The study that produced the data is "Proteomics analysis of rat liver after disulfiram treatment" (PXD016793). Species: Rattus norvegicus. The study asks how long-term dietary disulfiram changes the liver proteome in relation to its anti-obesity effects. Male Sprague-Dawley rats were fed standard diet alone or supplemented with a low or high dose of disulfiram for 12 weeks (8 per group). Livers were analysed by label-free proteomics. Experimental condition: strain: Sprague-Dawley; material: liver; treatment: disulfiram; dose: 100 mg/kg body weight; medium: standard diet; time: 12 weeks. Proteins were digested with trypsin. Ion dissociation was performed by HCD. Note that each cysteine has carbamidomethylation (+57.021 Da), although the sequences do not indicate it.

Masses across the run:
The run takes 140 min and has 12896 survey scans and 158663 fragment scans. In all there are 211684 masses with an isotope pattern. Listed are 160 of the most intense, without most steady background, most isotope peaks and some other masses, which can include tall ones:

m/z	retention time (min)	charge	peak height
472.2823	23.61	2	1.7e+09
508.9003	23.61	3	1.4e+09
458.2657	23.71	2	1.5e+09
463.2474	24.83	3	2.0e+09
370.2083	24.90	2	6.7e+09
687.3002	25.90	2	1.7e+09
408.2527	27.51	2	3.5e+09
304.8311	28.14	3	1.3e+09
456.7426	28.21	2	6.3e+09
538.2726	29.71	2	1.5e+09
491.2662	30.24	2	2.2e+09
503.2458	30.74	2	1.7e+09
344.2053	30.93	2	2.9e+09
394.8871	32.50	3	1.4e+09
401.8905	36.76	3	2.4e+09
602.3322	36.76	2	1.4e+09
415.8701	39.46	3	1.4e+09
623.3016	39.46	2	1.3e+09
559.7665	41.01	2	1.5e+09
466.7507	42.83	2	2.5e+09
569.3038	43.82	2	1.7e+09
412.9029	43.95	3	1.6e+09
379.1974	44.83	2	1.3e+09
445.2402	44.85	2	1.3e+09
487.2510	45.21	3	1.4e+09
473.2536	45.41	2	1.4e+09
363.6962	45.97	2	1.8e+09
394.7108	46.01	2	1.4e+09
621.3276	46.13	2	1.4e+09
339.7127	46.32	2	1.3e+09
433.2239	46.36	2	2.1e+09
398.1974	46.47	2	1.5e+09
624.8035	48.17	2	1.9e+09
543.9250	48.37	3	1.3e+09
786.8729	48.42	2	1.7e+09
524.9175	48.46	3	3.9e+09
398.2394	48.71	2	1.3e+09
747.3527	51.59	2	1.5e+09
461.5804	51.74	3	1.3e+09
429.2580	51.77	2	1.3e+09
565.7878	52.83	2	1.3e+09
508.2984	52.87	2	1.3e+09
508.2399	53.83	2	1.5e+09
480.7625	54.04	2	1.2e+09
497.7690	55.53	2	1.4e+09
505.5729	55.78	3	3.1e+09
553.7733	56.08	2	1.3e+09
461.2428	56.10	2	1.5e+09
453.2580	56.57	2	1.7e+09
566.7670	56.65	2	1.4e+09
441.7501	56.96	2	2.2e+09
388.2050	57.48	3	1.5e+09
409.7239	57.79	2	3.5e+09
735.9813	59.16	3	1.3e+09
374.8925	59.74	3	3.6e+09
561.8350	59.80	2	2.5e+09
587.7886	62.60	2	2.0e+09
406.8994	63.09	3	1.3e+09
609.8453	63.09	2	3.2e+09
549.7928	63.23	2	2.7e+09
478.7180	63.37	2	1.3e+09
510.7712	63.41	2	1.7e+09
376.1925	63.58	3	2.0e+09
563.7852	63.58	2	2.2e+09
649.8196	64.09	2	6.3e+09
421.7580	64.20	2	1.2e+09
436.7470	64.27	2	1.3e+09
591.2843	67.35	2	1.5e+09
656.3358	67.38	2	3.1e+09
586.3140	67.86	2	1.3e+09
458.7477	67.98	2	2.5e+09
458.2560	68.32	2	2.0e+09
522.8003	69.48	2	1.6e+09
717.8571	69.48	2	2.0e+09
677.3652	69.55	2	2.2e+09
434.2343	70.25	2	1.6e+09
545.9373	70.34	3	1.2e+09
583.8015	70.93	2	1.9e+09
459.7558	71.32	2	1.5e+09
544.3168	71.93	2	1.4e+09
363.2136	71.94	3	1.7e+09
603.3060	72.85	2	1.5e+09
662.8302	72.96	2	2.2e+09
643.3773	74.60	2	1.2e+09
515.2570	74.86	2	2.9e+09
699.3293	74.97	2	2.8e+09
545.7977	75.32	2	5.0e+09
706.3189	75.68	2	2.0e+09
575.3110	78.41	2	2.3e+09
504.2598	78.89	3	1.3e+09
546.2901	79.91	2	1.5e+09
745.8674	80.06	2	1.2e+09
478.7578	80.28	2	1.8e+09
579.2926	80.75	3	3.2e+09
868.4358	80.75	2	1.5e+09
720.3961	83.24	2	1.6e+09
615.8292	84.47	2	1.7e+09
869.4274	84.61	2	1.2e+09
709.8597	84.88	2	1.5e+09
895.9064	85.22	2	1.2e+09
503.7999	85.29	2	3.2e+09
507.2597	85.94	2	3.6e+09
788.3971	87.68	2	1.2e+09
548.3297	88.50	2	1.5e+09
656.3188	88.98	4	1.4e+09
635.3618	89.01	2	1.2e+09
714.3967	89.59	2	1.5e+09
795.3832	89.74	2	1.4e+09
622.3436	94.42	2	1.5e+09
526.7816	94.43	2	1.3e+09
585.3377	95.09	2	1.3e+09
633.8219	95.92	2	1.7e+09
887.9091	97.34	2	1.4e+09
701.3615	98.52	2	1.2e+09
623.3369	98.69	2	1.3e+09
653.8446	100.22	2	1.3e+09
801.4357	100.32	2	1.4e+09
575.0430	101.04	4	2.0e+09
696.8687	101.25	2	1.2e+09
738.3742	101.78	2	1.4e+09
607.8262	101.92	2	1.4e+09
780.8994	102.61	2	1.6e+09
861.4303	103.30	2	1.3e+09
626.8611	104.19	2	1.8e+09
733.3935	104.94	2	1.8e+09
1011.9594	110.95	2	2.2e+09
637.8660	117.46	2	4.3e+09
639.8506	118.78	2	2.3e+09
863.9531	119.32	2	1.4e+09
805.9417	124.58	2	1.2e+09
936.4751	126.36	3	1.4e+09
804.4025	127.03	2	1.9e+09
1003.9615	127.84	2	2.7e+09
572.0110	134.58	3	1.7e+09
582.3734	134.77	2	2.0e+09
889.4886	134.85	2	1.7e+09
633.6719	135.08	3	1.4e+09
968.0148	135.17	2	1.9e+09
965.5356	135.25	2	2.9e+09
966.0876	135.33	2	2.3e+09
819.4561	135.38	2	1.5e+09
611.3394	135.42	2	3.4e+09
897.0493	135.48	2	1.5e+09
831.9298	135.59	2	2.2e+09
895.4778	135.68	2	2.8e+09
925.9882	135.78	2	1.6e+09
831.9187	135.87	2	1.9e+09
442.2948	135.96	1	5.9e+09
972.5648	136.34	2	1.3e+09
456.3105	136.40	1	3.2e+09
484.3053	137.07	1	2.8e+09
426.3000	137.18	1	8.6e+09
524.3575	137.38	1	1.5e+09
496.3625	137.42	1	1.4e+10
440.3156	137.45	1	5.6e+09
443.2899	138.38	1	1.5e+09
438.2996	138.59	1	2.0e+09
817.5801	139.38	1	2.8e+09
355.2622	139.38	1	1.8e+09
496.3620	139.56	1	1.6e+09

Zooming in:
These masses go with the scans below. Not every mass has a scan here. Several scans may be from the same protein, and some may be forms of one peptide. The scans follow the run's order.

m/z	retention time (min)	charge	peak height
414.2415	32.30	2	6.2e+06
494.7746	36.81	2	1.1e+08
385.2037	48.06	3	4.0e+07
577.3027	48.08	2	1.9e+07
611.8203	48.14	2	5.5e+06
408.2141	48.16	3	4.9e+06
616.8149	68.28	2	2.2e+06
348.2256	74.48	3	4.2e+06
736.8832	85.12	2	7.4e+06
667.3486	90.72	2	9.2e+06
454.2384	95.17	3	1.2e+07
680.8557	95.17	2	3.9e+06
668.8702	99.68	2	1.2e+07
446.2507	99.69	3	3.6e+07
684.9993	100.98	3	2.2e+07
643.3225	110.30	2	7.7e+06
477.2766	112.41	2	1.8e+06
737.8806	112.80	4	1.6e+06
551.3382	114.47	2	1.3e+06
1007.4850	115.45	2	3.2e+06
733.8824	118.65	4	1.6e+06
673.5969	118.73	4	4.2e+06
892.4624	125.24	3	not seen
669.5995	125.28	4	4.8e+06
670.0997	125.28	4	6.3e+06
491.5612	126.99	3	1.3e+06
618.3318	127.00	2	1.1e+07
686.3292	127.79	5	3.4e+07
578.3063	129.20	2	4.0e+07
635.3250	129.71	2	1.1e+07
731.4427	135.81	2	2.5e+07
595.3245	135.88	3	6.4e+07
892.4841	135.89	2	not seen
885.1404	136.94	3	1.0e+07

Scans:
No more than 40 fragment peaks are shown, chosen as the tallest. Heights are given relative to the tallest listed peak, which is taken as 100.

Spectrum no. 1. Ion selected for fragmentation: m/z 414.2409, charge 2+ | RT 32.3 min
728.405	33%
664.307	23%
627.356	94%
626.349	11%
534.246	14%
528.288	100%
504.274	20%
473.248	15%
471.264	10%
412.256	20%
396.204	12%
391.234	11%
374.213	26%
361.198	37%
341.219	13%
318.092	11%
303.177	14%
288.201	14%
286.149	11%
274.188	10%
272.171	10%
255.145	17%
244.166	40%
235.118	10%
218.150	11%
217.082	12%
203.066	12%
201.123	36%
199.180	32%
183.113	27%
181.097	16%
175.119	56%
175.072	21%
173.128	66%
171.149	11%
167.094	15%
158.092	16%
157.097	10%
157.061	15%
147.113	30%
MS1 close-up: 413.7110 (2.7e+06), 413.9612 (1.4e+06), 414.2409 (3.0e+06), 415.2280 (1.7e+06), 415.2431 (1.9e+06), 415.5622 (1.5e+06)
Annotated peaks: 175.119 -> y1 +R, 272.171 -> y2 +P, 471.264 -> y4 +AQ, 528.288 -> y5 +G, 627.356 -> y6 +V, 728.405 -> y7 +T, 201.123 -> b2 +VT, 158.092 -> y1-NH3, 255.145 -> y2-NH3, 183.113 -> b2-H2O, 173.128 -> a2, 157.097 -> internal VG
Sequences that fit:
1. VTVGAQPR - 99%

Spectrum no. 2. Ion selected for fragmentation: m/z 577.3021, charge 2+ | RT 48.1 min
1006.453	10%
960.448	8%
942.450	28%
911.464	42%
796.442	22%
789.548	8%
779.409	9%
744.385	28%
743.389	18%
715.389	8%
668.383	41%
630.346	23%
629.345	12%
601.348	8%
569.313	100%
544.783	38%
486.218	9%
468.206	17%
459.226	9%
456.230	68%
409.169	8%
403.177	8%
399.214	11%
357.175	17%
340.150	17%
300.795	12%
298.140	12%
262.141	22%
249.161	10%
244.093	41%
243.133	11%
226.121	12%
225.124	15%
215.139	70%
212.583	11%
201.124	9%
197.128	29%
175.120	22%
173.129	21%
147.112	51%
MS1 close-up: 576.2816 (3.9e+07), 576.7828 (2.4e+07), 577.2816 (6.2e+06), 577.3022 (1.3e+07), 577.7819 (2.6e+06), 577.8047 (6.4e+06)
Annotated peaks: 175.120 -> y1 +R, 399.214 -> y3 +SH, 456.230 -> y4 +G, 569.313 -> y5 +I, 668.383 -> y6 +V, 796.442 -> y7 +Q, 911.464 -> y8 +D, 243.133 -> b2 +EI, 486.218 -> b4 +DQ, 779.409 -> y7-NH3, 225.124 -> b2-H2O, 340.150 -> b3-H2O, 468.206 -> b4-H2O, 215.139 -> a2, 244.093 -> internal DQ, 357.175 -> internal IDQ
Sequences that fit:
1. EIDQVIGSHR - 99%

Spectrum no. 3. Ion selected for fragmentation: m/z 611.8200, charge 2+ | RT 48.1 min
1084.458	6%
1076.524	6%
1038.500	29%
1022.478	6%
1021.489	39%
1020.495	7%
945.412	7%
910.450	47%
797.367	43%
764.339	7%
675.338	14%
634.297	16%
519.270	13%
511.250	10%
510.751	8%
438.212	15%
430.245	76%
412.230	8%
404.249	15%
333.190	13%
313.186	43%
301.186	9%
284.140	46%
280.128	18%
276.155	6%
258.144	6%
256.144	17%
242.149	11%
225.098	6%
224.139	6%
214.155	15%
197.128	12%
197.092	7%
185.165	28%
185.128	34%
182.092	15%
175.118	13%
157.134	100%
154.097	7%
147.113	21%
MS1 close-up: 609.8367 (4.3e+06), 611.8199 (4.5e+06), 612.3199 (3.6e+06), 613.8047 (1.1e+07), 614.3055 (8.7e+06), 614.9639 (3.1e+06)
Annotated peaks: 147.113 -> y1 +K, 276.155 -> y2 +E, 404.249 -> y3 +K, 634.297 -> y5 +DD, 797.367 -> y6 +Y, 910.450 -> y7 +L, 1038.500 -> y8 +Q, 185.128 -> b2 +AI, 313.186 -> b3 +Q, 1076.524 -> b9, 258.144 -> y2-H2O, 1020.495 -> y8-H2O, 1021.489 -> y8-NH3, 510.751 -> y8-H2O++, 511.250 -> y8-NH3++, 157.134 -> a2, 214.155 -> internal IQ-CO, 242.149 -> internal IQ
Sequences that fit:
1. AIQLYDDKEK - 99%

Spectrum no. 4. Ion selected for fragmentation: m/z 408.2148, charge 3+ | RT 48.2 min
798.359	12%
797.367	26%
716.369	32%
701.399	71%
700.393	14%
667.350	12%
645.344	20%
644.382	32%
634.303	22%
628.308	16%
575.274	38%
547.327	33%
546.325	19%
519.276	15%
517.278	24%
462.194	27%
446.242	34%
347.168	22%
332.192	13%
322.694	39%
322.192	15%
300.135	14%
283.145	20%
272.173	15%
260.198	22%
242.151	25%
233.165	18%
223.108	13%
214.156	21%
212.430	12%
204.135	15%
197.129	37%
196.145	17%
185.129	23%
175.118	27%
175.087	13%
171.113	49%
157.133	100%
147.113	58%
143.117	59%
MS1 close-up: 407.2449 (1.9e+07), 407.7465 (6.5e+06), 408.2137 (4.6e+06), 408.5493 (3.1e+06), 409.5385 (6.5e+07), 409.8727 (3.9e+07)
The same neutral mass as scan 3, at another charge and at about the same time. Recurring here: that scan's b2, y1, y5 and y6.
Annotated peaks: 147.113 -> y1 +K, 519.276 -> y4 +DKE, 634.303 -> y5 +D, 797.367 -> y6 +Y, 185.129 -> b2 +AI, 157.133 -> a2
Sequences that fit:
1. AIQLYDDKEK - 99%
Likely interfering peptide: AGLLDGDR, charge 2, m/z 408.71; its peaks: 175.118 -> y1, 242.151 -> b3, 347.168 -> y3, 462.194 -> y4, 575.274 -> y5

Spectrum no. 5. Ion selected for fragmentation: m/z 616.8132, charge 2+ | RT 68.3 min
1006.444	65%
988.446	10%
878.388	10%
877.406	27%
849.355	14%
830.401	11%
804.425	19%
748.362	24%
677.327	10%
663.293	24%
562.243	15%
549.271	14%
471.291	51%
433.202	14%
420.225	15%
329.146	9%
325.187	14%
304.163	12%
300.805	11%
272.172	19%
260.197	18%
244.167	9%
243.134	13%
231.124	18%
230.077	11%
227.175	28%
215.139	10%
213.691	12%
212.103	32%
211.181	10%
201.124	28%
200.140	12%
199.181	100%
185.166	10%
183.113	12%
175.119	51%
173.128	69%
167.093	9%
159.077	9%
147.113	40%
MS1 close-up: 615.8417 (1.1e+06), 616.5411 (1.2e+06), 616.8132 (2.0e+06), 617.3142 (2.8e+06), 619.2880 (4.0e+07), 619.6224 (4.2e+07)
Annotated peaks: 147.113 -> y1 +K, 260.197 -> y2 +L, 420.225 -> y3 +C, 549.271 -> y4 +E, 677.327 -> y5 +Q, 748.362 -> y6 +A, 877.406 -> y7 +E, 1006.444 -> y8 +E, 227.175 -> b2 +LL, 988.446 -> y8-H2O, 199.181 -> a2, 329.146 -> internal EAQ
Sequences that fit:
1. LLEEAQECLK - 99%

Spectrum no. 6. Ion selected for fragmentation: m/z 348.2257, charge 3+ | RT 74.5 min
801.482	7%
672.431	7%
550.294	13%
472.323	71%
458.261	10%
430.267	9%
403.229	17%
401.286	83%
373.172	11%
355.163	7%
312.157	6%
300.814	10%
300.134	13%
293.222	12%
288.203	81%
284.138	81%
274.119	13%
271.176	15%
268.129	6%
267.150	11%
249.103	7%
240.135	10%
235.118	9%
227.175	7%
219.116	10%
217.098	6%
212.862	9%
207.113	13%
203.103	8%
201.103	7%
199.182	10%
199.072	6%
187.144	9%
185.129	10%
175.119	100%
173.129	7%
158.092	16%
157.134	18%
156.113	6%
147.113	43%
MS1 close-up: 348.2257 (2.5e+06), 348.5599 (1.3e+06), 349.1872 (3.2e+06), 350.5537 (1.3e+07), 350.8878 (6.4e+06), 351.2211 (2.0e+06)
Annotated peaks: 175.119 -> y1 +R, 288.203 -> y2 +L, 401.286 -> y3 +L, 472.323 -> y4 +A, 801.482 -> y7 +ESL, 458.261 -> b4, 158.092 -> y1-NH3, 271.176 -> y2-NH3, 430.267 -> a4, 157.134 -> internal LA-CO, 185.129 -> internal LA, 199.182 -> internal LL-CO, 227.175 -> internal LL
Sequences that fit:
1. IKESLALLR - 99%

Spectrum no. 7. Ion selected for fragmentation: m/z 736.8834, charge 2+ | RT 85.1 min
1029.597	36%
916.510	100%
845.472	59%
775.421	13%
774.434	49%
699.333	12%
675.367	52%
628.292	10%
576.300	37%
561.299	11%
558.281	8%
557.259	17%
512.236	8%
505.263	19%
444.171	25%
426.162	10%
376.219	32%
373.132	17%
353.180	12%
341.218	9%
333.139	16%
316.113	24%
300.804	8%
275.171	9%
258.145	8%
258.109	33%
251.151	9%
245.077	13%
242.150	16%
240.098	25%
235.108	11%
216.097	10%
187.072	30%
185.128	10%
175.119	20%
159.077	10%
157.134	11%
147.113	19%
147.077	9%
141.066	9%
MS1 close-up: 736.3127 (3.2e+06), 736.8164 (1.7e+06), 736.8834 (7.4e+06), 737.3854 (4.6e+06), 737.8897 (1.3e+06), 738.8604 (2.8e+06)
Annotated peaks: 147.113 -> y1 +K, 774.434 -> y7, 845.472 -> y8 +A, 916.510 -> y9 +A, 1029.597 -> y10 +L, 187.072 -> b2 +AD, 258.109 -> b3 +A, 373.132 -> b4 +D, 444.171 -> b5 +A, 557.259 -> b6 +L, 628.292 -> b7 +A, 699.333 -> b8 +A, 240.098 -> b3-H2O, 426.162 -> b5-H2O, 159.077 -> a2, 157.134 -> internal AL-CO, 185.128 -> internal AL
Sequences that fit:
1. ADADALAATGLEQVK - 70%
2. ADADLAAATGLEQVK - 5%
3. something unlisted - 25%

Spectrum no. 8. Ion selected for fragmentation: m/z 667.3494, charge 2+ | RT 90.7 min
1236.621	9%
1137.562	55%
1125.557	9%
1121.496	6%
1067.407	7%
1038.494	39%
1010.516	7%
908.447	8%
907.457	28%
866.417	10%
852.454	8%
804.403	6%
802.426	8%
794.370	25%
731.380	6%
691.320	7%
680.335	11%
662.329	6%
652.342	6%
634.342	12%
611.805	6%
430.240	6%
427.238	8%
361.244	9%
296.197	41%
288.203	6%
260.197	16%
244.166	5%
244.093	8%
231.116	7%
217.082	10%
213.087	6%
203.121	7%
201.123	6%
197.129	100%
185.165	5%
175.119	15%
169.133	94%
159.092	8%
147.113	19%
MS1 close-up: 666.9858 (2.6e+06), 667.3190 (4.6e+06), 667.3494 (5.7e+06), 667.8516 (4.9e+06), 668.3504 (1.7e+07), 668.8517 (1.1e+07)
Annotated peaks: 147.113 -> y1 +K, 260.197 -> y2 +I, 361.244 -> y3 +T, 634.342 -> y6 +GTD, 794.370 -> y7 +C, 907.457 -> y8 +L, 1038.494 -> y9 +M, 1137.562 -> y10 +V, 1236.621 -> y11 +V, 197.129 -> b2 +PV, 296.197 -> b3 +V, 427.238 -> b4 +M, 169.133 -> a2, 203.121 -> internal VM-CO, 217.082 -> internal TD, 231.116 -> internal VM
Sequences that fit:
1. PVVMLCGTDTIK - 99%

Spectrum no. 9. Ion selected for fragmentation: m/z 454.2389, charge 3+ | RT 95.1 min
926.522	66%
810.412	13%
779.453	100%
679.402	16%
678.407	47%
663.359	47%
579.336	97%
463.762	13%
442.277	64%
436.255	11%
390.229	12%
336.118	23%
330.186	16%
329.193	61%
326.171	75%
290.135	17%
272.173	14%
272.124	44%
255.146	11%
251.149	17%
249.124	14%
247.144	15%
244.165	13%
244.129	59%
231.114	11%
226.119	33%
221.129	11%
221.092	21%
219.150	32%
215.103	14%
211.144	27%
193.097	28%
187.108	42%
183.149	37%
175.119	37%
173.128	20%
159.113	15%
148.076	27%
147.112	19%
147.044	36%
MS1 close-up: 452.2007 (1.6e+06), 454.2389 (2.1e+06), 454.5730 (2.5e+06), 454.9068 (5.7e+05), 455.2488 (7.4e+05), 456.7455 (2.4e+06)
Annotated peaks: 175.119 -> y1 +R, 272.173 -> y2 +P, 329.193 -> y3 +G, 442.277 -> y4 +L, 579.336 -> y5 +H, 678.407 -> y6 +V, 779.453 -> y7 +T, 390.229 -> y7++, 926.522 -> y8 +F, 463.762 -> y8++, 221.092 -> b2 +YG, 336.118 -> b3 +D, 255.146 -> y2-NH3, 193.097 -> a2, 187.108 -> internal DV-CO, 215.103 -> internal DV, 219.150 -> internal VF-CO, 221.129 -> internal FT-CO, 231.114 -> internal FT-H2O, 247.144 -> internal VF, 249.124 -> internal FT, 251.149 -> internal HL, 272.124 -> internal GDV
Sequences that fit:
1. YGDVFTVHLGPR - 99%

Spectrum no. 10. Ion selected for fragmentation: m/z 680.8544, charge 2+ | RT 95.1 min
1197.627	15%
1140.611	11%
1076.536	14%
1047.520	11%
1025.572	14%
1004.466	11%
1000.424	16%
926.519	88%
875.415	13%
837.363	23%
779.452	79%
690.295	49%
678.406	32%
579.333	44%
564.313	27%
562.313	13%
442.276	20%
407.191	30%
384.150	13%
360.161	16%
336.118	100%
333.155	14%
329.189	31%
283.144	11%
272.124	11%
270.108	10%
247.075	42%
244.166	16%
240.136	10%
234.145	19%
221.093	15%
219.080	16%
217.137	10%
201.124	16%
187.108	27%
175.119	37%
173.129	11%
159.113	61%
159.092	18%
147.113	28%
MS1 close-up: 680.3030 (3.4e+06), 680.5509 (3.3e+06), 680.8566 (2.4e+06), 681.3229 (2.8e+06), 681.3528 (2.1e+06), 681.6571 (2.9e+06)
Same neutral mass as scan 9, in a different charge state and at about the same time. The peaks in common include scan 9's b3, y1, y3, y4, y5, y6, y7 and y8.
Annotated peaks: 175.119 -> y1 +R, 329.189 -> y3 +GP, 442.276 -> y4 +L, 579.333 -> y5 +H, 678.406 -> y6 +V, 779.452 -> y7 +T, 926.519 -> y8 +F, 1025.572 -> y9 +V, 1140.611 -> y10 +D, 1197.627 -> y11 +G, 221.093 -> b2 +YG, 336.118 -> b3 +D, 562.313 -> y5-NH3, 173.129 -> internal TV-CO, 201.124 -> internal TV, 272.124 -> internal GDV
Sequences that fit:
1. YGDVFTVHLGPR - 99%

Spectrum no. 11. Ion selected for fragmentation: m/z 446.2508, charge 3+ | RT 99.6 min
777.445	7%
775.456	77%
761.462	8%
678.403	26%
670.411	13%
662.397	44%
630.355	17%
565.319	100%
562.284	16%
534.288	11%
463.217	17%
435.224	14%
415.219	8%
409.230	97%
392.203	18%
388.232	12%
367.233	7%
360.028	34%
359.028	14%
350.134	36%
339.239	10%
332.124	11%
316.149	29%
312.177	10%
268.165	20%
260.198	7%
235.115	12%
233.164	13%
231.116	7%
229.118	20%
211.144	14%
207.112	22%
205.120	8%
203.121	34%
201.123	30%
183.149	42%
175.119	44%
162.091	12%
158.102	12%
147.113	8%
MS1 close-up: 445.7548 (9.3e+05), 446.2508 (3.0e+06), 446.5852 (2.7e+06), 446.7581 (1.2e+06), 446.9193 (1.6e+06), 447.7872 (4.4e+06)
Annotated peaks: 175.119 -> y1 +R, 312.177 -> y2 +H, 409.230 -> y3 +P, 205.120 -> y3++, 565.319 -> y5 +GV, 678.403 -> y6 +I, 775.456 -> y7 +P, 388.232 -> y7++, 350.134 -> b3 +FSD, 463.217 -> b4 +L, 562.284 -> b5 +V, 392.203 -> y3-NH3, 332.124 -> b3-H2O, 207.112 -> a2, 435.224 -> a4, 534.288 -> a5, 183.149 -> internal PI-CO, 201.123 -> internal DL-CO, 211.144 -> internal PI, 229.118 -> internal DL, 268.165 -> internal PIG, 316.149 -> internal SDL, 367.233 -> internal VPIG, 415.219 -> internal SDLV
Sequences that fit:
1. FSDLVPIGVPHR - 99%

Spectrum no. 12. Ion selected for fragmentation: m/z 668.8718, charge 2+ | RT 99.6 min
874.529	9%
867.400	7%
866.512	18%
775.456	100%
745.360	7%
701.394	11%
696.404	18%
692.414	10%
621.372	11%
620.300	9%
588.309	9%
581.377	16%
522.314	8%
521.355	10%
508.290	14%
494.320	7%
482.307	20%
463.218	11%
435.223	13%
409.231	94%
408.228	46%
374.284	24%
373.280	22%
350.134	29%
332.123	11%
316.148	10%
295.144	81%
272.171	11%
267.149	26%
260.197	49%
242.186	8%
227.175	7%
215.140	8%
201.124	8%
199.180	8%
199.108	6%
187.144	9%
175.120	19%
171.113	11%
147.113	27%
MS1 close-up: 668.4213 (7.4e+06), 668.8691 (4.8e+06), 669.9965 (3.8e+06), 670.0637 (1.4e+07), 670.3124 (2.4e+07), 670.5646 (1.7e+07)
The same neutral mass as scan 11, in a different charge state and at about the same time. Recurring here: that scan's b3, b4, y1, y3 and y7.
Annotated peaks: 175.120 -> y1 +R, 409.231 -> y3 +PH, 775.456 -> y7, 874.529 -> y8 +V, 350.134 -> b3 +FSD, 463.218 -> b4 +L, 332.123 -> b3-H2O, 435.223 -> a4, 316.148 -> internal SDL
Sequences that fit:
1. FSDLVPIGVPHR - 99%

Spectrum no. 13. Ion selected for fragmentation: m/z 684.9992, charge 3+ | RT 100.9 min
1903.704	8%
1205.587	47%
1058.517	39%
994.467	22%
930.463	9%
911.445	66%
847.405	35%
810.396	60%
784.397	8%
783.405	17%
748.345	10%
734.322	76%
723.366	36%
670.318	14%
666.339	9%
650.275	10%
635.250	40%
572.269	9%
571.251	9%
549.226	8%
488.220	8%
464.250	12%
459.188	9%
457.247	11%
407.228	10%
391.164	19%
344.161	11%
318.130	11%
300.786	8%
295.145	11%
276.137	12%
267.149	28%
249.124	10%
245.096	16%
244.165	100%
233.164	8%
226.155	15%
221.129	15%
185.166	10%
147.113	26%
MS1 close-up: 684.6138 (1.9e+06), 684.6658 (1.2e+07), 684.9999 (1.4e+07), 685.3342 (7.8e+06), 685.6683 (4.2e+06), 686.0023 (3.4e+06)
Annotated peaks: 147.113 -> y1 +K, 723.366 -> y7, 810.396 -> y8 +S, 911.445 -> y9 +T, 1058.517 -> y10 +F, 1205.587 -> y11 +F, 734.322 -> b6, 847.405 -> b7 +L, 994.467 -> b8 +F
Sequences that fit:
1. EEDGFRLFFTSVPGGHEK as its M+1 isotope - 90%

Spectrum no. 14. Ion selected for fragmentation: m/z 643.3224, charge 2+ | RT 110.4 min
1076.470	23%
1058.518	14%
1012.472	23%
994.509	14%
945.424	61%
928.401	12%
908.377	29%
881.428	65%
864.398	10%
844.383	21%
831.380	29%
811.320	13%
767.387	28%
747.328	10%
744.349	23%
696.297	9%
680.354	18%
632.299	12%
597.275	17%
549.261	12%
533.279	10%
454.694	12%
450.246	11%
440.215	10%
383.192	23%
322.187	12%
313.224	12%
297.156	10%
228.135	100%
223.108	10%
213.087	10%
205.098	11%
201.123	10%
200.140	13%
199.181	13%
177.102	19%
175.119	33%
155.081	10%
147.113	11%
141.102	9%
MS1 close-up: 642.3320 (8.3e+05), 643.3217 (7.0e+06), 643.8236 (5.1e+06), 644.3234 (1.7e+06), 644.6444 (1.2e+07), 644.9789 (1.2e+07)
Annotated peaks: 175.119 -> y1 +R, 322.187 -> y2 +F, 450.246 -> y3 +Q, 597.275 -> y4 +M(+15.99), 744.349 -> y5 +F, 831.380 -> y6 +S, 945.424 -> y7 +N, 1058.518 -> y8 +L, 228.135 -> b3 +GGL, 533.279 -> y4-CH4SO, 680.354 -> y5-CH4SO, 767.387 -> y6-CH4SO, 881.428 -> y7-CH4SO, 928.401 -> y7-NH3, 994.509 -> y8-CH4SO, 200.140 -> a3
Sequences that fit:
1. GGLLNSFM(+15.99)QFR - 99%

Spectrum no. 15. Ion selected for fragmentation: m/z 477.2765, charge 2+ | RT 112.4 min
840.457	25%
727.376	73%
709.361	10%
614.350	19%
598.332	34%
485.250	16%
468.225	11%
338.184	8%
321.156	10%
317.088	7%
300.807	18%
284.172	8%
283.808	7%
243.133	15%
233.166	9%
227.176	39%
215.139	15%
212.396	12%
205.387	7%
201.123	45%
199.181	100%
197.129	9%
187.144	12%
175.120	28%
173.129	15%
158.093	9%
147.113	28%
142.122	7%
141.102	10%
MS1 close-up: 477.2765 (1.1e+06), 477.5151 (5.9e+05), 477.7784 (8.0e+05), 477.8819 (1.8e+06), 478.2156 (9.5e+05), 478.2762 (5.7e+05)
Annotated peaks: 175.120 -> y1 +R, 338.184 -> y2 +Y, 485.250 -> y3 +F, 598.332 -> y4 +L, 727.376 -> y5 +E, 840.457 -> y6 +L, 227.176 -> b2 +LL, 158.093 -> y1-NH3, 321.156 -> y2-NH3, 468.225 -> y3-NH3, 709.361 -> y5-H2O, 199.181 -> a2, 215.139 -> internal LE-CO, 243.133 -> internal LE
Sequences that fit:
1. LLELFYR - 99%

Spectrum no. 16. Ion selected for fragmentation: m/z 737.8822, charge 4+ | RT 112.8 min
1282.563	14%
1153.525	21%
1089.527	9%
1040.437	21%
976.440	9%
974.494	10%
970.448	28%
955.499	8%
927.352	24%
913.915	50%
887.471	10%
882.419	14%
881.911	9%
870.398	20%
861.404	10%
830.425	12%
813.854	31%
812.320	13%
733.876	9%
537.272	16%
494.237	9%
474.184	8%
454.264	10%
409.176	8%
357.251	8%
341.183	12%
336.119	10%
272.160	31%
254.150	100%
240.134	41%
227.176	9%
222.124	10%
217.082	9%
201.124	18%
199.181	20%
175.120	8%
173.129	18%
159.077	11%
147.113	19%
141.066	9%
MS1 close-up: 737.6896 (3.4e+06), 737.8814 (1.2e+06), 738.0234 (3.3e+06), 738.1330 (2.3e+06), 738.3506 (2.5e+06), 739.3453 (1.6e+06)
Annotated peaks: 147.113 -> y1 +K, 830.425 -> y15++, 955.499 -> y17++ +HL, 240.134 -> b2-H2O
Sequences that fit:
1. EKYGDVFTVHLGPRPVVM(+15.99)LCGTDTIK - 60%
2. something unlisted - 40%

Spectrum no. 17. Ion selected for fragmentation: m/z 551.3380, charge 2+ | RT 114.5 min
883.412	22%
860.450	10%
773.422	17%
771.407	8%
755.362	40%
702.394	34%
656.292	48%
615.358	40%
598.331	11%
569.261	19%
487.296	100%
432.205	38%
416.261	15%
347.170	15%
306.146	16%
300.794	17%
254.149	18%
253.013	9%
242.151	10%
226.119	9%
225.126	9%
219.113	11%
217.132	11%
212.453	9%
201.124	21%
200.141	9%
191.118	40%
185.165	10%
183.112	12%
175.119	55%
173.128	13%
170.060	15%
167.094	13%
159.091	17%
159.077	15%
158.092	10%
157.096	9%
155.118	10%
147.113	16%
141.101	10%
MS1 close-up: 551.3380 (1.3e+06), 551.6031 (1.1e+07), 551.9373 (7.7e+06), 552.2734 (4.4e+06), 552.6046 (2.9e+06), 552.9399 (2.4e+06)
Annotated peaks: no assignments
Sequences that fit: no reliable match

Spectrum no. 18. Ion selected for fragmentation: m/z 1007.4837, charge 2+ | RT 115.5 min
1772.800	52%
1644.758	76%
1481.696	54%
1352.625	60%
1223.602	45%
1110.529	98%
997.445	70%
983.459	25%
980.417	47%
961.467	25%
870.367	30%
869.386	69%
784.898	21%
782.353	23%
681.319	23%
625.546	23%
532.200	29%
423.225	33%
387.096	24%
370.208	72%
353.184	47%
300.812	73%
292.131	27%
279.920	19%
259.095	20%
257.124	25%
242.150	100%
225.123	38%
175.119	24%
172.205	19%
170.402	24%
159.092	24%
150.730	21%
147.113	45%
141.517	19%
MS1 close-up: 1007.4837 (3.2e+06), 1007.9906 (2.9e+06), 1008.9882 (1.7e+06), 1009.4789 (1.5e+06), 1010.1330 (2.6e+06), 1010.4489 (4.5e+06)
Annotated peaks: 147.113 -> y1 +K, 423.225 -> y3 +FE, 782.353 -> y6 +TEE, 869.386 -> y7 +S, 997.445 -> y8 +Q, 1110.529 -> y9 +I, 1223.602 -> y10 +I, 1481.696 -> y12 +EE, 1644.758 -> y13 +Y, 242.150 -> b2 +LQ, 370.208 -> b3 +Q, 980.417 -> y8-NH3, 225.123 -> b2-NH3, 353.184 -> b3-NH3, 257.124 -> internal QQ
Sequences that fit:
1. LQQYEEIIQSTEEFEK - 99%

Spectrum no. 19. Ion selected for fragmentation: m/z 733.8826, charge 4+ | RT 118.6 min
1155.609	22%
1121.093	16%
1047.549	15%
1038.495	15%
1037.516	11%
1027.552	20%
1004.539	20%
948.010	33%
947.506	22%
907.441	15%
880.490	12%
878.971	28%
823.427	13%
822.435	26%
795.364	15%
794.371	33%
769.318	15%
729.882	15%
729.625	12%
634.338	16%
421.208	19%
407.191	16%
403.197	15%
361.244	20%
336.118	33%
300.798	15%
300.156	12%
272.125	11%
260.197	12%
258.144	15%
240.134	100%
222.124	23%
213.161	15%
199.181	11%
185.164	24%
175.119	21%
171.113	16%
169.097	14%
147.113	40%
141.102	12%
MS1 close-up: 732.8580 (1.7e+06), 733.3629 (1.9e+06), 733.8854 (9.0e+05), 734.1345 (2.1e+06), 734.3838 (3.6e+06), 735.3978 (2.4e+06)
Relative to scan 8, the neutral mass is about 1598.82 Da heavier. Shared peaks include that scan's y1, y2, y3, y6, y7, y8 and y9.
Annotated peaks: 147.113 -> y1 +K, 260.197 -> y2 +I, 361.244 -> y3 +T, 634.338 -> y6 +GTD, 794.371 -> y7 +C, 907.441 -> y8 +L, 1038.495 -> y9 +M, 822.435 -> y15++, 878.971 -> y16++ +L, 947.506 -> y17++ +H, 1047.549 -> y19++ +TV, 1121.093 -> y20++ +F, 258.144 -> b2 +EK, 421.208 -> b3 +Y, 948.010 -> b17++, 240.134 -> b2-H2O, 403.197 -> b3-H2O, 1004.539 -> b18-H2O++, 729.625 -> parent-NH3++++, 171.113 -> internal LG, 272.125 -> internal GDV, 336.118 -> internal YGD, 729.882 -> parent-NH3++++ 13C
Sequences that fit:
1. EKYGDVFTVHLGPRPVVMLCGTDTIK - 99%

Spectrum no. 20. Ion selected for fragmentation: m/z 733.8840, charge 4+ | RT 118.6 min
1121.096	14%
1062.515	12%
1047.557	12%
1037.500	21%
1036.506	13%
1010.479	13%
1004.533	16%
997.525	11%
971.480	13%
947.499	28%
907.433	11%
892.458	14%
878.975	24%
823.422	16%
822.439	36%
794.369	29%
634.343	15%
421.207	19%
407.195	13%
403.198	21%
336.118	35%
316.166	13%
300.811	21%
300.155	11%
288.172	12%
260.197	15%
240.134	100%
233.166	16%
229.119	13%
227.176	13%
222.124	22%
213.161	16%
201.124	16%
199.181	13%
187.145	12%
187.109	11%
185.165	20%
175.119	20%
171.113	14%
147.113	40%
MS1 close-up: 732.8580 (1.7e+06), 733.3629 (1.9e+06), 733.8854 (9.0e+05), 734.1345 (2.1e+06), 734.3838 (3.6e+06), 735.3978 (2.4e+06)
Same precursor as scan 19 and at about the same time. The peaks in common include scan 19's y2, y6, y7, y15++, y16++, y17++, y19++ and y20++.
Annotated peaks: 147.113 -> y1 +K, 260.197 -> y2 +I, 634.343 -> y6, 794.369 -> y7 +C, 822.439 -> y15++, 878.975 -> y16++ +L, 947.499 -> y17++ +H, 1047.557 -> y19++ +TV, 1121.096 -> y20++ +F, 892.458 -> y24+++, 421.207 -> b3 +EKY, 240.134 -> b2-H2O, 403.198 -> b3-H2O, 1004.533 -> b18-H2O++, 171.113 -> internal LG, 201.124 -> internal TV, 336.118 -> internal YGD
Sequences that fit:
1. EKYGDVFTVHLGPRPVVMLCGTDTIK - 90%

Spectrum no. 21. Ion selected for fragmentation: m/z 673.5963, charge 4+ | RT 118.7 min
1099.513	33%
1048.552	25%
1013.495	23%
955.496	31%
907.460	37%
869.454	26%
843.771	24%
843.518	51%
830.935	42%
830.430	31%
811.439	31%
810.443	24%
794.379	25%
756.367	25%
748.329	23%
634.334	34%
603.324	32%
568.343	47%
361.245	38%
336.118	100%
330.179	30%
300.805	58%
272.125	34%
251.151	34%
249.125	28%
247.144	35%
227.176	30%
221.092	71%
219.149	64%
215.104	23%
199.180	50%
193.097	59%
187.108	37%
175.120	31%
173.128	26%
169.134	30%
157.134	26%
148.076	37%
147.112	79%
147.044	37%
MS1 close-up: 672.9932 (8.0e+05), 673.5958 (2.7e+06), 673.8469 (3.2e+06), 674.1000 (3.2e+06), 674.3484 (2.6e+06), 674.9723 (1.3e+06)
Relative to scan 19, this peptide measures about 241.15 Da lighter. Shared peaks include that scan's y1, y3, y6, y7 and y8.
Annotated peaks: 147.112 -> y1 +K, 361.245 -> y3 +TI, 634.334 -> y6 +GTD, 794.379 -> y7 +C, 907.460 -> y8 +L, 830.430 -> y15++, 955.496 -> y17++ +HL, 221.092 -> b2 +YG, 336.118 -> b3 +D, 810.443 -> b15-H2O++, 193.097 -> a2, 272.125 -> internal GDV, 830.935 -> y15++ 13C
Sequences that fit:
1. YGDVFTVHLGPRPVVM(+15.99)LCGTDTIK - 90%

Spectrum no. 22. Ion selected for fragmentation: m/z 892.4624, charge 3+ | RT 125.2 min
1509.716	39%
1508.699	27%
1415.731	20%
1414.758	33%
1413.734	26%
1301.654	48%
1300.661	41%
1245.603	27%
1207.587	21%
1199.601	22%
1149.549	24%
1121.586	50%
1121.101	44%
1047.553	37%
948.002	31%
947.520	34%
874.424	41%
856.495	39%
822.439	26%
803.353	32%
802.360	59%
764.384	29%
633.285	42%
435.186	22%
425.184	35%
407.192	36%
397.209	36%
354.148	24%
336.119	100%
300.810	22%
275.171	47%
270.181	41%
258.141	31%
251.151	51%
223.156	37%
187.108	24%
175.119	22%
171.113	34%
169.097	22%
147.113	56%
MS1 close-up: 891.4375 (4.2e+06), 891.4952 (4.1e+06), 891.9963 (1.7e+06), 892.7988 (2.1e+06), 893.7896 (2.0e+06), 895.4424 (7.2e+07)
Compared with scan 21, the neutral mass is about 15.99 Da lighter. Recurring here: scan 21's b3 and y1. Shifted by that mass, divided by the ion's charge: that scan's y15++ to 822.439, y17++ to 947.520.
Annotated peaks: 147.113 -> y1 +K, 822.439 -> y15++, 947.520 -> y17++ +HL, 1047.553 -> y19++ +TV, 1121.101 -> y20++ +F, 336.119 -> b3 +YGD, 435.186 -> b4 +V, 1149.549 -> b21-NH3++, 1199.601 -> b22-H2O++, 407.192 -> a4
Sequences that fit:
1. YGDVFTVHLGPRPVVMLCGTDTIK - 90%

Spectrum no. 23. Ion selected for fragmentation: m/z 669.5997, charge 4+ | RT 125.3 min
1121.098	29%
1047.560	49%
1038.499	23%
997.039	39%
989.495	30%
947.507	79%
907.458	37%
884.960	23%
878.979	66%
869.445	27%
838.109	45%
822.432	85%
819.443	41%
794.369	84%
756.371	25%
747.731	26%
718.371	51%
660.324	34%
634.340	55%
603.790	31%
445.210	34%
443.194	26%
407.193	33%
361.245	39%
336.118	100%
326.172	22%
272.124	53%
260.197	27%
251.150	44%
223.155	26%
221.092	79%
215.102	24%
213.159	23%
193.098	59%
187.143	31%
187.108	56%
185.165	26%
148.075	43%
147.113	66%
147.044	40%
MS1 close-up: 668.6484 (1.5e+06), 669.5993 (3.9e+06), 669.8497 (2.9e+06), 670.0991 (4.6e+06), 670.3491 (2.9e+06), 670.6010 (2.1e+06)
The same neutral mass as scan 22, in a different charge state and at about the same time. Recurring here: that scan's b3, y1, y15++, y17++, y19++ and y20++.
Annotated peaks: 147.113 -> y1 +K, 260.197 -> y2 +I, 361.245 -> y3 +T, 634.340 -> y6 +GTD, 794.369 -> y7 +C, 907.458 -> y8 +L, 1038.499 -> y9 +M, 822.432 -> y15++, 878.979 -> y16++ +L, 947.507 -> y17++ +H, 997.039 -> y18++ +V, 1047.560 -> y19++ +T, 1121.098 -> y20++ +F, 747.731 -> y20+++, 838.109 -> y23+++ +GDV, 221.092 -> b2 +YG, 336.118 -> b3 +D, 819.443 -> b15++, 884.960 -> b16++ +M, 193.098 -> a2, 187.108 -> internal DV-CO, 215.102 -> internal DV, 223.155 -> internal HL-CO, 251.150 -> internal HL, 272.124 -> internal GDV
Sequences that fit:
1. YGDVFTVHLGPRPVVMLCGTDTIK - 99%

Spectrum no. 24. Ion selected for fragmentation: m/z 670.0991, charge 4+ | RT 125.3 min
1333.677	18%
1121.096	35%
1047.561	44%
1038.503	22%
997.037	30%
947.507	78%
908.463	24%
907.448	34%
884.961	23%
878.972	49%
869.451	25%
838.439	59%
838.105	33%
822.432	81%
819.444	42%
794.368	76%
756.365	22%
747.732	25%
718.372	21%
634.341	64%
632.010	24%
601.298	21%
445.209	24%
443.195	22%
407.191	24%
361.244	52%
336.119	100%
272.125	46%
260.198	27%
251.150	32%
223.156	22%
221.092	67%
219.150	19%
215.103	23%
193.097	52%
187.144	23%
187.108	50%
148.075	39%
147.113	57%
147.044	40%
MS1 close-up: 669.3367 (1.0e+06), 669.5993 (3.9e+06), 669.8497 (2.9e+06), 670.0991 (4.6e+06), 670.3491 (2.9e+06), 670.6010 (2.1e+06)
Annotated peaks: 147.113 -> y1 +K, 260.198 -> y2 +I, 361.244 -> y3 +T, 634.341 -> y6 +GTD, 794.368 -> y7 +C, 907.448 -> y8 +L, 1038.503 -> y9 +M, 1333.677 -> y12 +PVV, 822.432 -> y15++ +GPR, 878.972 -> y16++ +L, 947.507 -> y17++ +H, 632.010 -> y17+++, 997.037 -> y18++ +V, 1047.561 -> y19++ +T, 1121.096 -> y20++ +F, 747.732 -> y20+++, 838.105 -> y23+++ +GDV, 221.092 -> b2 +YG, 336.119 -> b3 +D, 819.444 -> b15++, 884.961 -> b16++ +M, 193.097 -> a2, 187.108 -> internal DV-CO, 215.103 -> internal DV, 223.156 -> internal HL-CO, 251.150 -> internal HL, 272.125 -> internal GDV, 838.439 -> y23+++ 13C
Sequences that fit:
1. YGDVFTVHLGPRPVVMLCGTDTIK as its M+2 isotope - 99%

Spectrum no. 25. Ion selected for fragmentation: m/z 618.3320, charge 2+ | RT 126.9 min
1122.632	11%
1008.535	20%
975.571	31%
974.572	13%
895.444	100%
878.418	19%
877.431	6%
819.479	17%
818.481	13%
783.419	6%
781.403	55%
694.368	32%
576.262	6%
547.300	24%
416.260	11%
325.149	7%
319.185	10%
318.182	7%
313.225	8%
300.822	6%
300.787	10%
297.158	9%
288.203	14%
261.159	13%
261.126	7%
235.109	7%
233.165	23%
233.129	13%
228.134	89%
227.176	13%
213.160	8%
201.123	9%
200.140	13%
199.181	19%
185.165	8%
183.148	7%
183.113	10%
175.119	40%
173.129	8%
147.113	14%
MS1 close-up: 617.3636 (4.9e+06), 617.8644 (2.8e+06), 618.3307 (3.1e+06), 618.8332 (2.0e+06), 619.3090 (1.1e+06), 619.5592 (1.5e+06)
Annotated peaks: 175.119 -> y1 +R, 288.203 -> y2 +L, 416.260 -> y3 +Q, 547.300 -> y4 +M, 694.368 -> y5 +F, 781.403 -> y6 +S, 895.444 -> y7 +N, 1008.535 -> y8 +L, 228.134 -> b3 +GGL, 877.431 -> y7-H2O, 878.418 -> y7-NH3, 200.140 -> a3, 199.181 -> internal LL-CO, 227.176 -> internal LL, 235.109 -> internal SF
Sequences that fit:
1. GGLLNSFMQLR - 99%

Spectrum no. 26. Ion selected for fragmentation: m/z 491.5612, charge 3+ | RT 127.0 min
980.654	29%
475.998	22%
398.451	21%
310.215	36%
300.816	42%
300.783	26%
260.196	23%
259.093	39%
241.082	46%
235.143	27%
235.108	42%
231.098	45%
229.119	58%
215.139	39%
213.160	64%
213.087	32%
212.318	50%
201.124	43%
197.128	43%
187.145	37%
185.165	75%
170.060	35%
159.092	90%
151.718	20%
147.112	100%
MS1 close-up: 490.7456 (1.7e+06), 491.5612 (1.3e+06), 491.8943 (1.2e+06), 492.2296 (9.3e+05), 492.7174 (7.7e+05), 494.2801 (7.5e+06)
Annotated peaks: no assignments
Sequences that fit: no peptide assigned

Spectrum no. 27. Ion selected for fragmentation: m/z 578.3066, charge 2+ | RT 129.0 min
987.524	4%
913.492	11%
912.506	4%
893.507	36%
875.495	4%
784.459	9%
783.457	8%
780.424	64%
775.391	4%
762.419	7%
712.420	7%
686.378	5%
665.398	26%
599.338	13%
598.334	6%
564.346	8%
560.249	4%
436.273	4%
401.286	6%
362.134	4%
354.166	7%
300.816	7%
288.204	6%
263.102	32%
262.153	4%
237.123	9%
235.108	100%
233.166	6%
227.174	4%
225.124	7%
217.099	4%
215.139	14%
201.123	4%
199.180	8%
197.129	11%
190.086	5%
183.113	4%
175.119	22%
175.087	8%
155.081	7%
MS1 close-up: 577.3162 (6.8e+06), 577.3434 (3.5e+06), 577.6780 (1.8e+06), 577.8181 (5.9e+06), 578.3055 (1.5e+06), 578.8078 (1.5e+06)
Annotated peaks: 175.119 -> y1 +R, 288.204 -> y2 +L, 401.286 -> y3 +L, 564.346 -> y4 +Y, 665.398 -> y5 +T, 780.424 -> y6 +D, 893.507 -> y7 +I, 263.102 -> b2 +DF, 762.419 -> y6-H2O, 875.495 -> y7-H2O, 235.108 -> a2, 199.180 -> internal LL-CO, 227.174 -> internal LL
Sequences that fit:
1. DFIDTYLLR - 99%

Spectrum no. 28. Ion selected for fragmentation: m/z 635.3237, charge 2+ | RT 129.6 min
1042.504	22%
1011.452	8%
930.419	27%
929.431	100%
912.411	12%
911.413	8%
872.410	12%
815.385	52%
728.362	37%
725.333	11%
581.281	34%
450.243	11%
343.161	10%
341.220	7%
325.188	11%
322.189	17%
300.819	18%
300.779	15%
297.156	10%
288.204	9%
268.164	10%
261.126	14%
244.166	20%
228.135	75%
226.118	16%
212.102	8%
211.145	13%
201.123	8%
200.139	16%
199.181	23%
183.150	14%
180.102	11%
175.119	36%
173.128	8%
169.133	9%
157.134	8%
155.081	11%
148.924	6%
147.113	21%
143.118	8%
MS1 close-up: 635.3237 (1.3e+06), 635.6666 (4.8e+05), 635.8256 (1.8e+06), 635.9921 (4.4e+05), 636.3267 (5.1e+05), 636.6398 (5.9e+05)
Against scan 14, the neutral mass is about 16.00 Da lighter. The peaks in common include scan 14's b3, y1, y2 and y3. Shifted by that mass: scan 14's y4 to 581.281, y5 to 728.362, y6 to 815.385, y7 to 929.431, y8 to 1042.504.
Annotated peaks: 175.119 -> y1 +R, 322.189 -> y2 +F, 450.243 -> y3 +Q, 581.281 -> y4 +M, 728.362 -> y5 +F, 815.385 -> y6 +S, 929.431 -> y7 +N, 1042.504 -> y8 +L, 228.135 -> b3 +GGL, 341.220 -> b4 +L, 911.413 -> y7-H2O, 912.411 -> y7-NH3, 200.139 -> a3
Sequences that fit:
1. GGLLNSFMQFR - 99%

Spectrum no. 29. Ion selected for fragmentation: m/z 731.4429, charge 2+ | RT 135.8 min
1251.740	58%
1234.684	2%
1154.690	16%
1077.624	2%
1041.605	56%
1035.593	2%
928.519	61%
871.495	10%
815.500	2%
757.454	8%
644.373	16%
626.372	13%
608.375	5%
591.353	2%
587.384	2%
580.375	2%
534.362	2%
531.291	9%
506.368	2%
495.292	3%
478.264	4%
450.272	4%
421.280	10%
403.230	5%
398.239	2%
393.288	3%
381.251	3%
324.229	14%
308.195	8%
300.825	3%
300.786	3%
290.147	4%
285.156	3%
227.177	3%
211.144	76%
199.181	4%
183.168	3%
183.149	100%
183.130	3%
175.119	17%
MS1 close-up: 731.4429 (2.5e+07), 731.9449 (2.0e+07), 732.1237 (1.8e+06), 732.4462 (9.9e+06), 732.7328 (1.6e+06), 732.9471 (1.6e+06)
Annotated peaks: 175.119 -> y1 +R, 290.147 -> y2 +D, 403.230 -> y3 +L, 531.291 -> y4 +Q, 644.373 -> y5 +L, 757.454 -> y6 +L, 871.495 -> y7 +N, 928.519 -> y8 +G, 1041.605 -> y9 +L, 1154.690 -> y10 +L, 1251.740 -> y11 +P, 626.372 -> y11++, 211.144 -> b2 +PL, 308.195 -> b3 +P, 421.280 -> b4 +L, 534.362 -> b5 +L, 183.149 -> a2, 393.288 -> a4, 506.368 -> a5, 199.181 -> internal LL-CO, 227.177 -> internal LL, 285.156 -> internal LGN, 324.229 -> internal LPL, 381.251 -> internal PLLG, 398.239 -> internal LLGN, 495.292 -> internal PLLGN, 608.375 -> internal PLLGNL
Sequences that fit:
1. PLPLLGNLLQLDR - 99%

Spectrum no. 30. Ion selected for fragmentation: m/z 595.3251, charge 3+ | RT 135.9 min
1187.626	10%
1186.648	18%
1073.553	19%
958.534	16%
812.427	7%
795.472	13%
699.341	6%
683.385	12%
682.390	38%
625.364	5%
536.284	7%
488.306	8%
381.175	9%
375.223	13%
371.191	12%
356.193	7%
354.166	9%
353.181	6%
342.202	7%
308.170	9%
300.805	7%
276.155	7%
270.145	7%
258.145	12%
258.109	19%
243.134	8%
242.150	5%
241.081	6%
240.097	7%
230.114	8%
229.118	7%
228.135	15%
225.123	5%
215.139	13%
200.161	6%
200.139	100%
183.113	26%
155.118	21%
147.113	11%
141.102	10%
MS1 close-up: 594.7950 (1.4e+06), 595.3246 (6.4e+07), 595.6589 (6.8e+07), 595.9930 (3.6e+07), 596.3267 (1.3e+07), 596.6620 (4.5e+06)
Annotated peaks: 147.113 -> y1 +K, 276.155 -> y2 +E, 375.223 -> y3 +V, 488.306 -> y4 +I, 625.364 -> y5 +H, 682.390 -> y6 +G, 795.472 -> y7 +I, 958.534 -> y8 +Y, 1073.553 -> y9 +D, 1186.648 -> y10 +L, 228.135 -> b2 +NL, 356.193 -> b3 +Q, 258.145 -> y2-H2O, 200.139 -> a2, 215.139 -> internal EI-CO, 225.123 -> internal EI-H2O, 229.118 -> internal LD, 230.114 -> internal QE-CO, 240.097 -> internal QE-H2O, 242.150 -> internal LQ, 243.134 -> internal EI, 258.109 -> internal QE, 308.170 -> internal IGH, 342.202 -> internal ILD, 353.181 -> internal LQE-H2O, 371.191 -> internal LQE
Sequences that fit:
1. NLQEILDYIGHIVEK - 99%

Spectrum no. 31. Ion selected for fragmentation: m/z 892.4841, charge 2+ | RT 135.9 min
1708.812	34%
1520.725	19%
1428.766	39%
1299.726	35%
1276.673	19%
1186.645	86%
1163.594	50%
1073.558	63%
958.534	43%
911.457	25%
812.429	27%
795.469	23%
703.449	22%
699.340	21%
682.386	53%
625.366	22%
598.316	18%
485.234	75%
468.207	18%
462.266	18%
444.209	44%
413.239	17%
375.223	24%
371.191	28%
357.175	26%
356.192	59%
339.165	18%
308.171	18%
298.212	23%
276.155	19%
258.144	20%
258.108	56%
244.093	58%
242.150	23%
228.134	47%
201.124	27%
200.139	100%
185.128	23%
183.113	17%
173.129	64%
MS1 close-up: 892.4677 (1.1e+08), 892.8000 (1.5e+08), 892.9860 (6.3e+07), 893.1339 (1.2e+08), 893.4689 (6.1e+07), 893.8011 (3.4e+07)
The same neutral mass as scan 30, at another charge and at about the same time. Shared peaks include that scan's y2, y3, y5, y6, y7, y8, y9 and y10.
Annotated peaks: 276.155 -> y2 +EK, 375.223 -> y3 +V, 625.366 -> y5 +HI, 682.386 -> y6 +G, 795.469 -> y7 +I, 958.534 -> y8 +Y, 1073.558 -> y9 +D, 1186.645 -> y10 +L, 1299.726 -> y11 +I, 1428.766 -> y12 +E, 228.134 -> b2 +NL, 356.192 -> b3 +Q, 485.234 -> b4 +E, 598.316 -> b5 +I, 258.144 -> y2-H2O, 339.165 -> b3-NH3, 468.207 -> b4-NH3, 200.139 -> a2, 242.150 -> internal LQ, 258.108 -> internal QE, 308.171 -> internal IGH, 371.191 -> internal LQE
Sequences that fit:
1. NLQEILDYIGHIVEK - 99%
Likely interfering peptide: SLQDIIAILGMDELSEEDKLTVSR, charge 3, m/z 892.47; its peaks: 201.124 -> b2, 444.209 -> b4, 462.266 -> y4, 703.449 -> y6, 1163.594 -> y10, 1276.673 -> y11, 1708.812 -> y15

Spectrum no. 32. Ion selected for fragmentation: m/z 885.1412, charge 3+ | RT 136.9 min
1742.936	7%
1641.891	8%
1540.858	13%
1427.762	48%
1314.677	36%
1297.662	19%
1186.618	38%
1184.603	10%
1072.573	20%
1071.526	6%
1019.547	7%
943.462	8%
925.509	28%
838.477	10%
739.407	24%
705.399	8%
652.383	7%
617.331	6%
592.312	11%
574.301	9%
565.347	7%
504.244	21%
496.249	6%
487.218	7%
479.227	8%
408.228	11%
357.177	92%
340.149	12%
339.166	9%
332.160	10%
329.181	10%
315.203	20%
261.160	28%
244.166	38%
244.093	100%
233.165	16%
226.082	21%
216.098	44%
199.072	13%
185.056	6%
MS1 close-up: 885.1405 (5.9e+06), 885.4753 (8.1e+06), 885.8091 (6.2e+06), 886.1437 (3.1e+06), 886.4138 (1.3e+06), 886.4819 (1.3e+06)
Annotated peaks: 244.166 -> y2 +PK, 315.203 -> y3 +A, 565.347 -> y5 +HL, 652.383 -> y6 +S, 739.407 -> y7 +S, 838.477 -> y8 +V, 925.509 -> y9 +S, 1072.573 -> y10 +F, 1186.618 -> y11 +N, 1314.677 -> y12 +Q, 1427.762 -> y13 +L, 1540.858 -> y14 +I, 1641.891 -> y15 +T, 1742.936 -> y16 +T, 244.093 -> b2 +NE, 357.177 -> b3 +L, 504.244 -> b4 +F, 617.331 -> b5 +L, 1297.662 -> y12-NH3, 226.082 -> b2-H2O, 339.166 -> b3-H2O, 340.149 -> b3-NH3, 487.218 -> b4-NH3, 216.098 -> a2, 329.181 -> a3, 233.165 -> internal LF-CO, 261.160 -> internal LF, 408.228 -> internal FLF
Sequences that fit:
1. NELFLFFTTILQNFSVSSHLAPK - 99%

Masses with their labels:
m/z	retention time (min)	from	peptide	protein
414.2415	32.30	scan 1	VTVGAQPR	Otulin
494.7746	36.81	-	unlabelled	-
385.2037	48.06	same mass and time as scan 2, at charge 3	EIDQVIGSHR	Cyp2b1 (or a close relative)
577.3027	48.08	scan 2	EIDQVIGSHR	Cyp2b1 (or a close relative)
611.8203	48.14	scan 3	AIQLYDDKEK	Otulin
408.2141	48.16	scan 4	AIQLYDDKEK	Otulin
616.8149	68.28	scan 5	LLEEAQECLK	Zw10
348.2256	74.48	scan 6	IKESLALLR	Otulin
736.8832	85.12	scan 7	ADADALAATGLEQVK (uncertain)	-
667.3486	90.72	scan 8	PVVMLCGTDTIK	Cyp2b1 (or a close relative)
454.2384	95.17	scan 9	YGDVFTVHLGPR	Cyp2b1 (or a close relative)
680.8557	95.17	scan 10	YGDVFTVHLGPR	Cyp2b1 (or a close relative)
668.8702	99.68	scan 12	FSDLVPIGVPHR	Cyp2b1
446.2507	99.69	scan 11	FSDLVPIGVPHR	Cyp2b1
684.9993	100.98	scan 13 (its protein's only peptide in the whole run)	EEDGFRLFFTSVPGGHEK as its M+1 isotope	Custos (rests on one peptide)
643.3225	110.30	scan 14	GGLLNSFM(+15.99)QFR	a variant or close relative of Cyp2b1
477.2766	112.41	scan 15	LLELFYR	Cyp2b1 (or a close relative)
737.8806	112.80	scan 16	EKYGDVFTVHLGPRPVVM(+15.99)LCGTDTIK (uncertain)	Cyp2b1 (or a close relative), if the peptide is right
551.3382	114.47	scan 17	unlabelled	-
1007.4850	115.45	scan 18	LQQYEEIIQSTEEFEK	Zw10
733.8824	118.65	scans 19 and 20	EKYGDVFTVHLGPRPVVMLCGTDTIK	Cyp2b1 (or a close relative)
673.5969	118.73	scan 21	YGDVFTVHLGPRPVVM(+15.99)LCGTDTIK	Cyp2b1 (or a close relative)
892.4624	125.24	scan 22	YGDVFTVHLGPRPVVMLCGTDTIK	Cyp2b1 (or a close relative)
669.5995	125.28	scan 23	YGDVFTVHLGPRPVVMLCGTDTIK	Cyp2b1 (or a close relative)
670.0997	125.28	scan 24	YGDVFTVHLGPRPVVMLCGTDTIK as its M+2 isotope	Cyp2b1 (or a close relative)
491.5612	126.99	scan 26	unlabelled	-
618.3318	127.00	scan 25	GGLLNSFMQLR	Cyp2b1 (or a close relative)
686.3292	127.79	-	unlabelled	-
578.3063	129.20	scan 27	DFIDTYLLR	Cyp2b1 (or a close relative)
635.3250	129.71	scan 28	GGLLNSFMQFR	a variant or close relative of Cyp2b1
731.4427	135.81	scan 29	PLPLLGNLLQLDR	Cyp2b1 (or a close relative)
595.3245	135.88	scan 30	NLQEILDYIGHIVEK	Cyp2b1 (or a close relative)
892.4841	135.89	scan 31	NLQEILDYIGHIVEK	Cyp2b1 (or a close relative)
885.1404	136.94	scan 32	NELFLFFTTILQNFSVSSHLAPK	Cyp2b1 (or a close relative)

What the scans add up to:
- Scans 1, 3, 4 and 6: 3 peptides of ubiquitinyl hydrolase 1 (Otulin, B0BMY6). These scans cover residues 35-42, 189-197 and 241-250 of its 353 residues.
- Scans 2, 8, 9, 10, 11, 12, 14, 15, 19, 20, 21, 22, 23, 24, 25, 27, 28, 29, 30, 31 and 32: 13 peptides of Cytochrome P450 2B1 (Cyp2b1, P00176) or of its close relatives. Scan 16 may belong here too.
- Scans 5 and 18: 2 peptides of Centromere/kinetochore protein zw10 homolog (Zw10, Q4V8C2). These scans cover residues 137-146 and 357-372 of its 777 residues.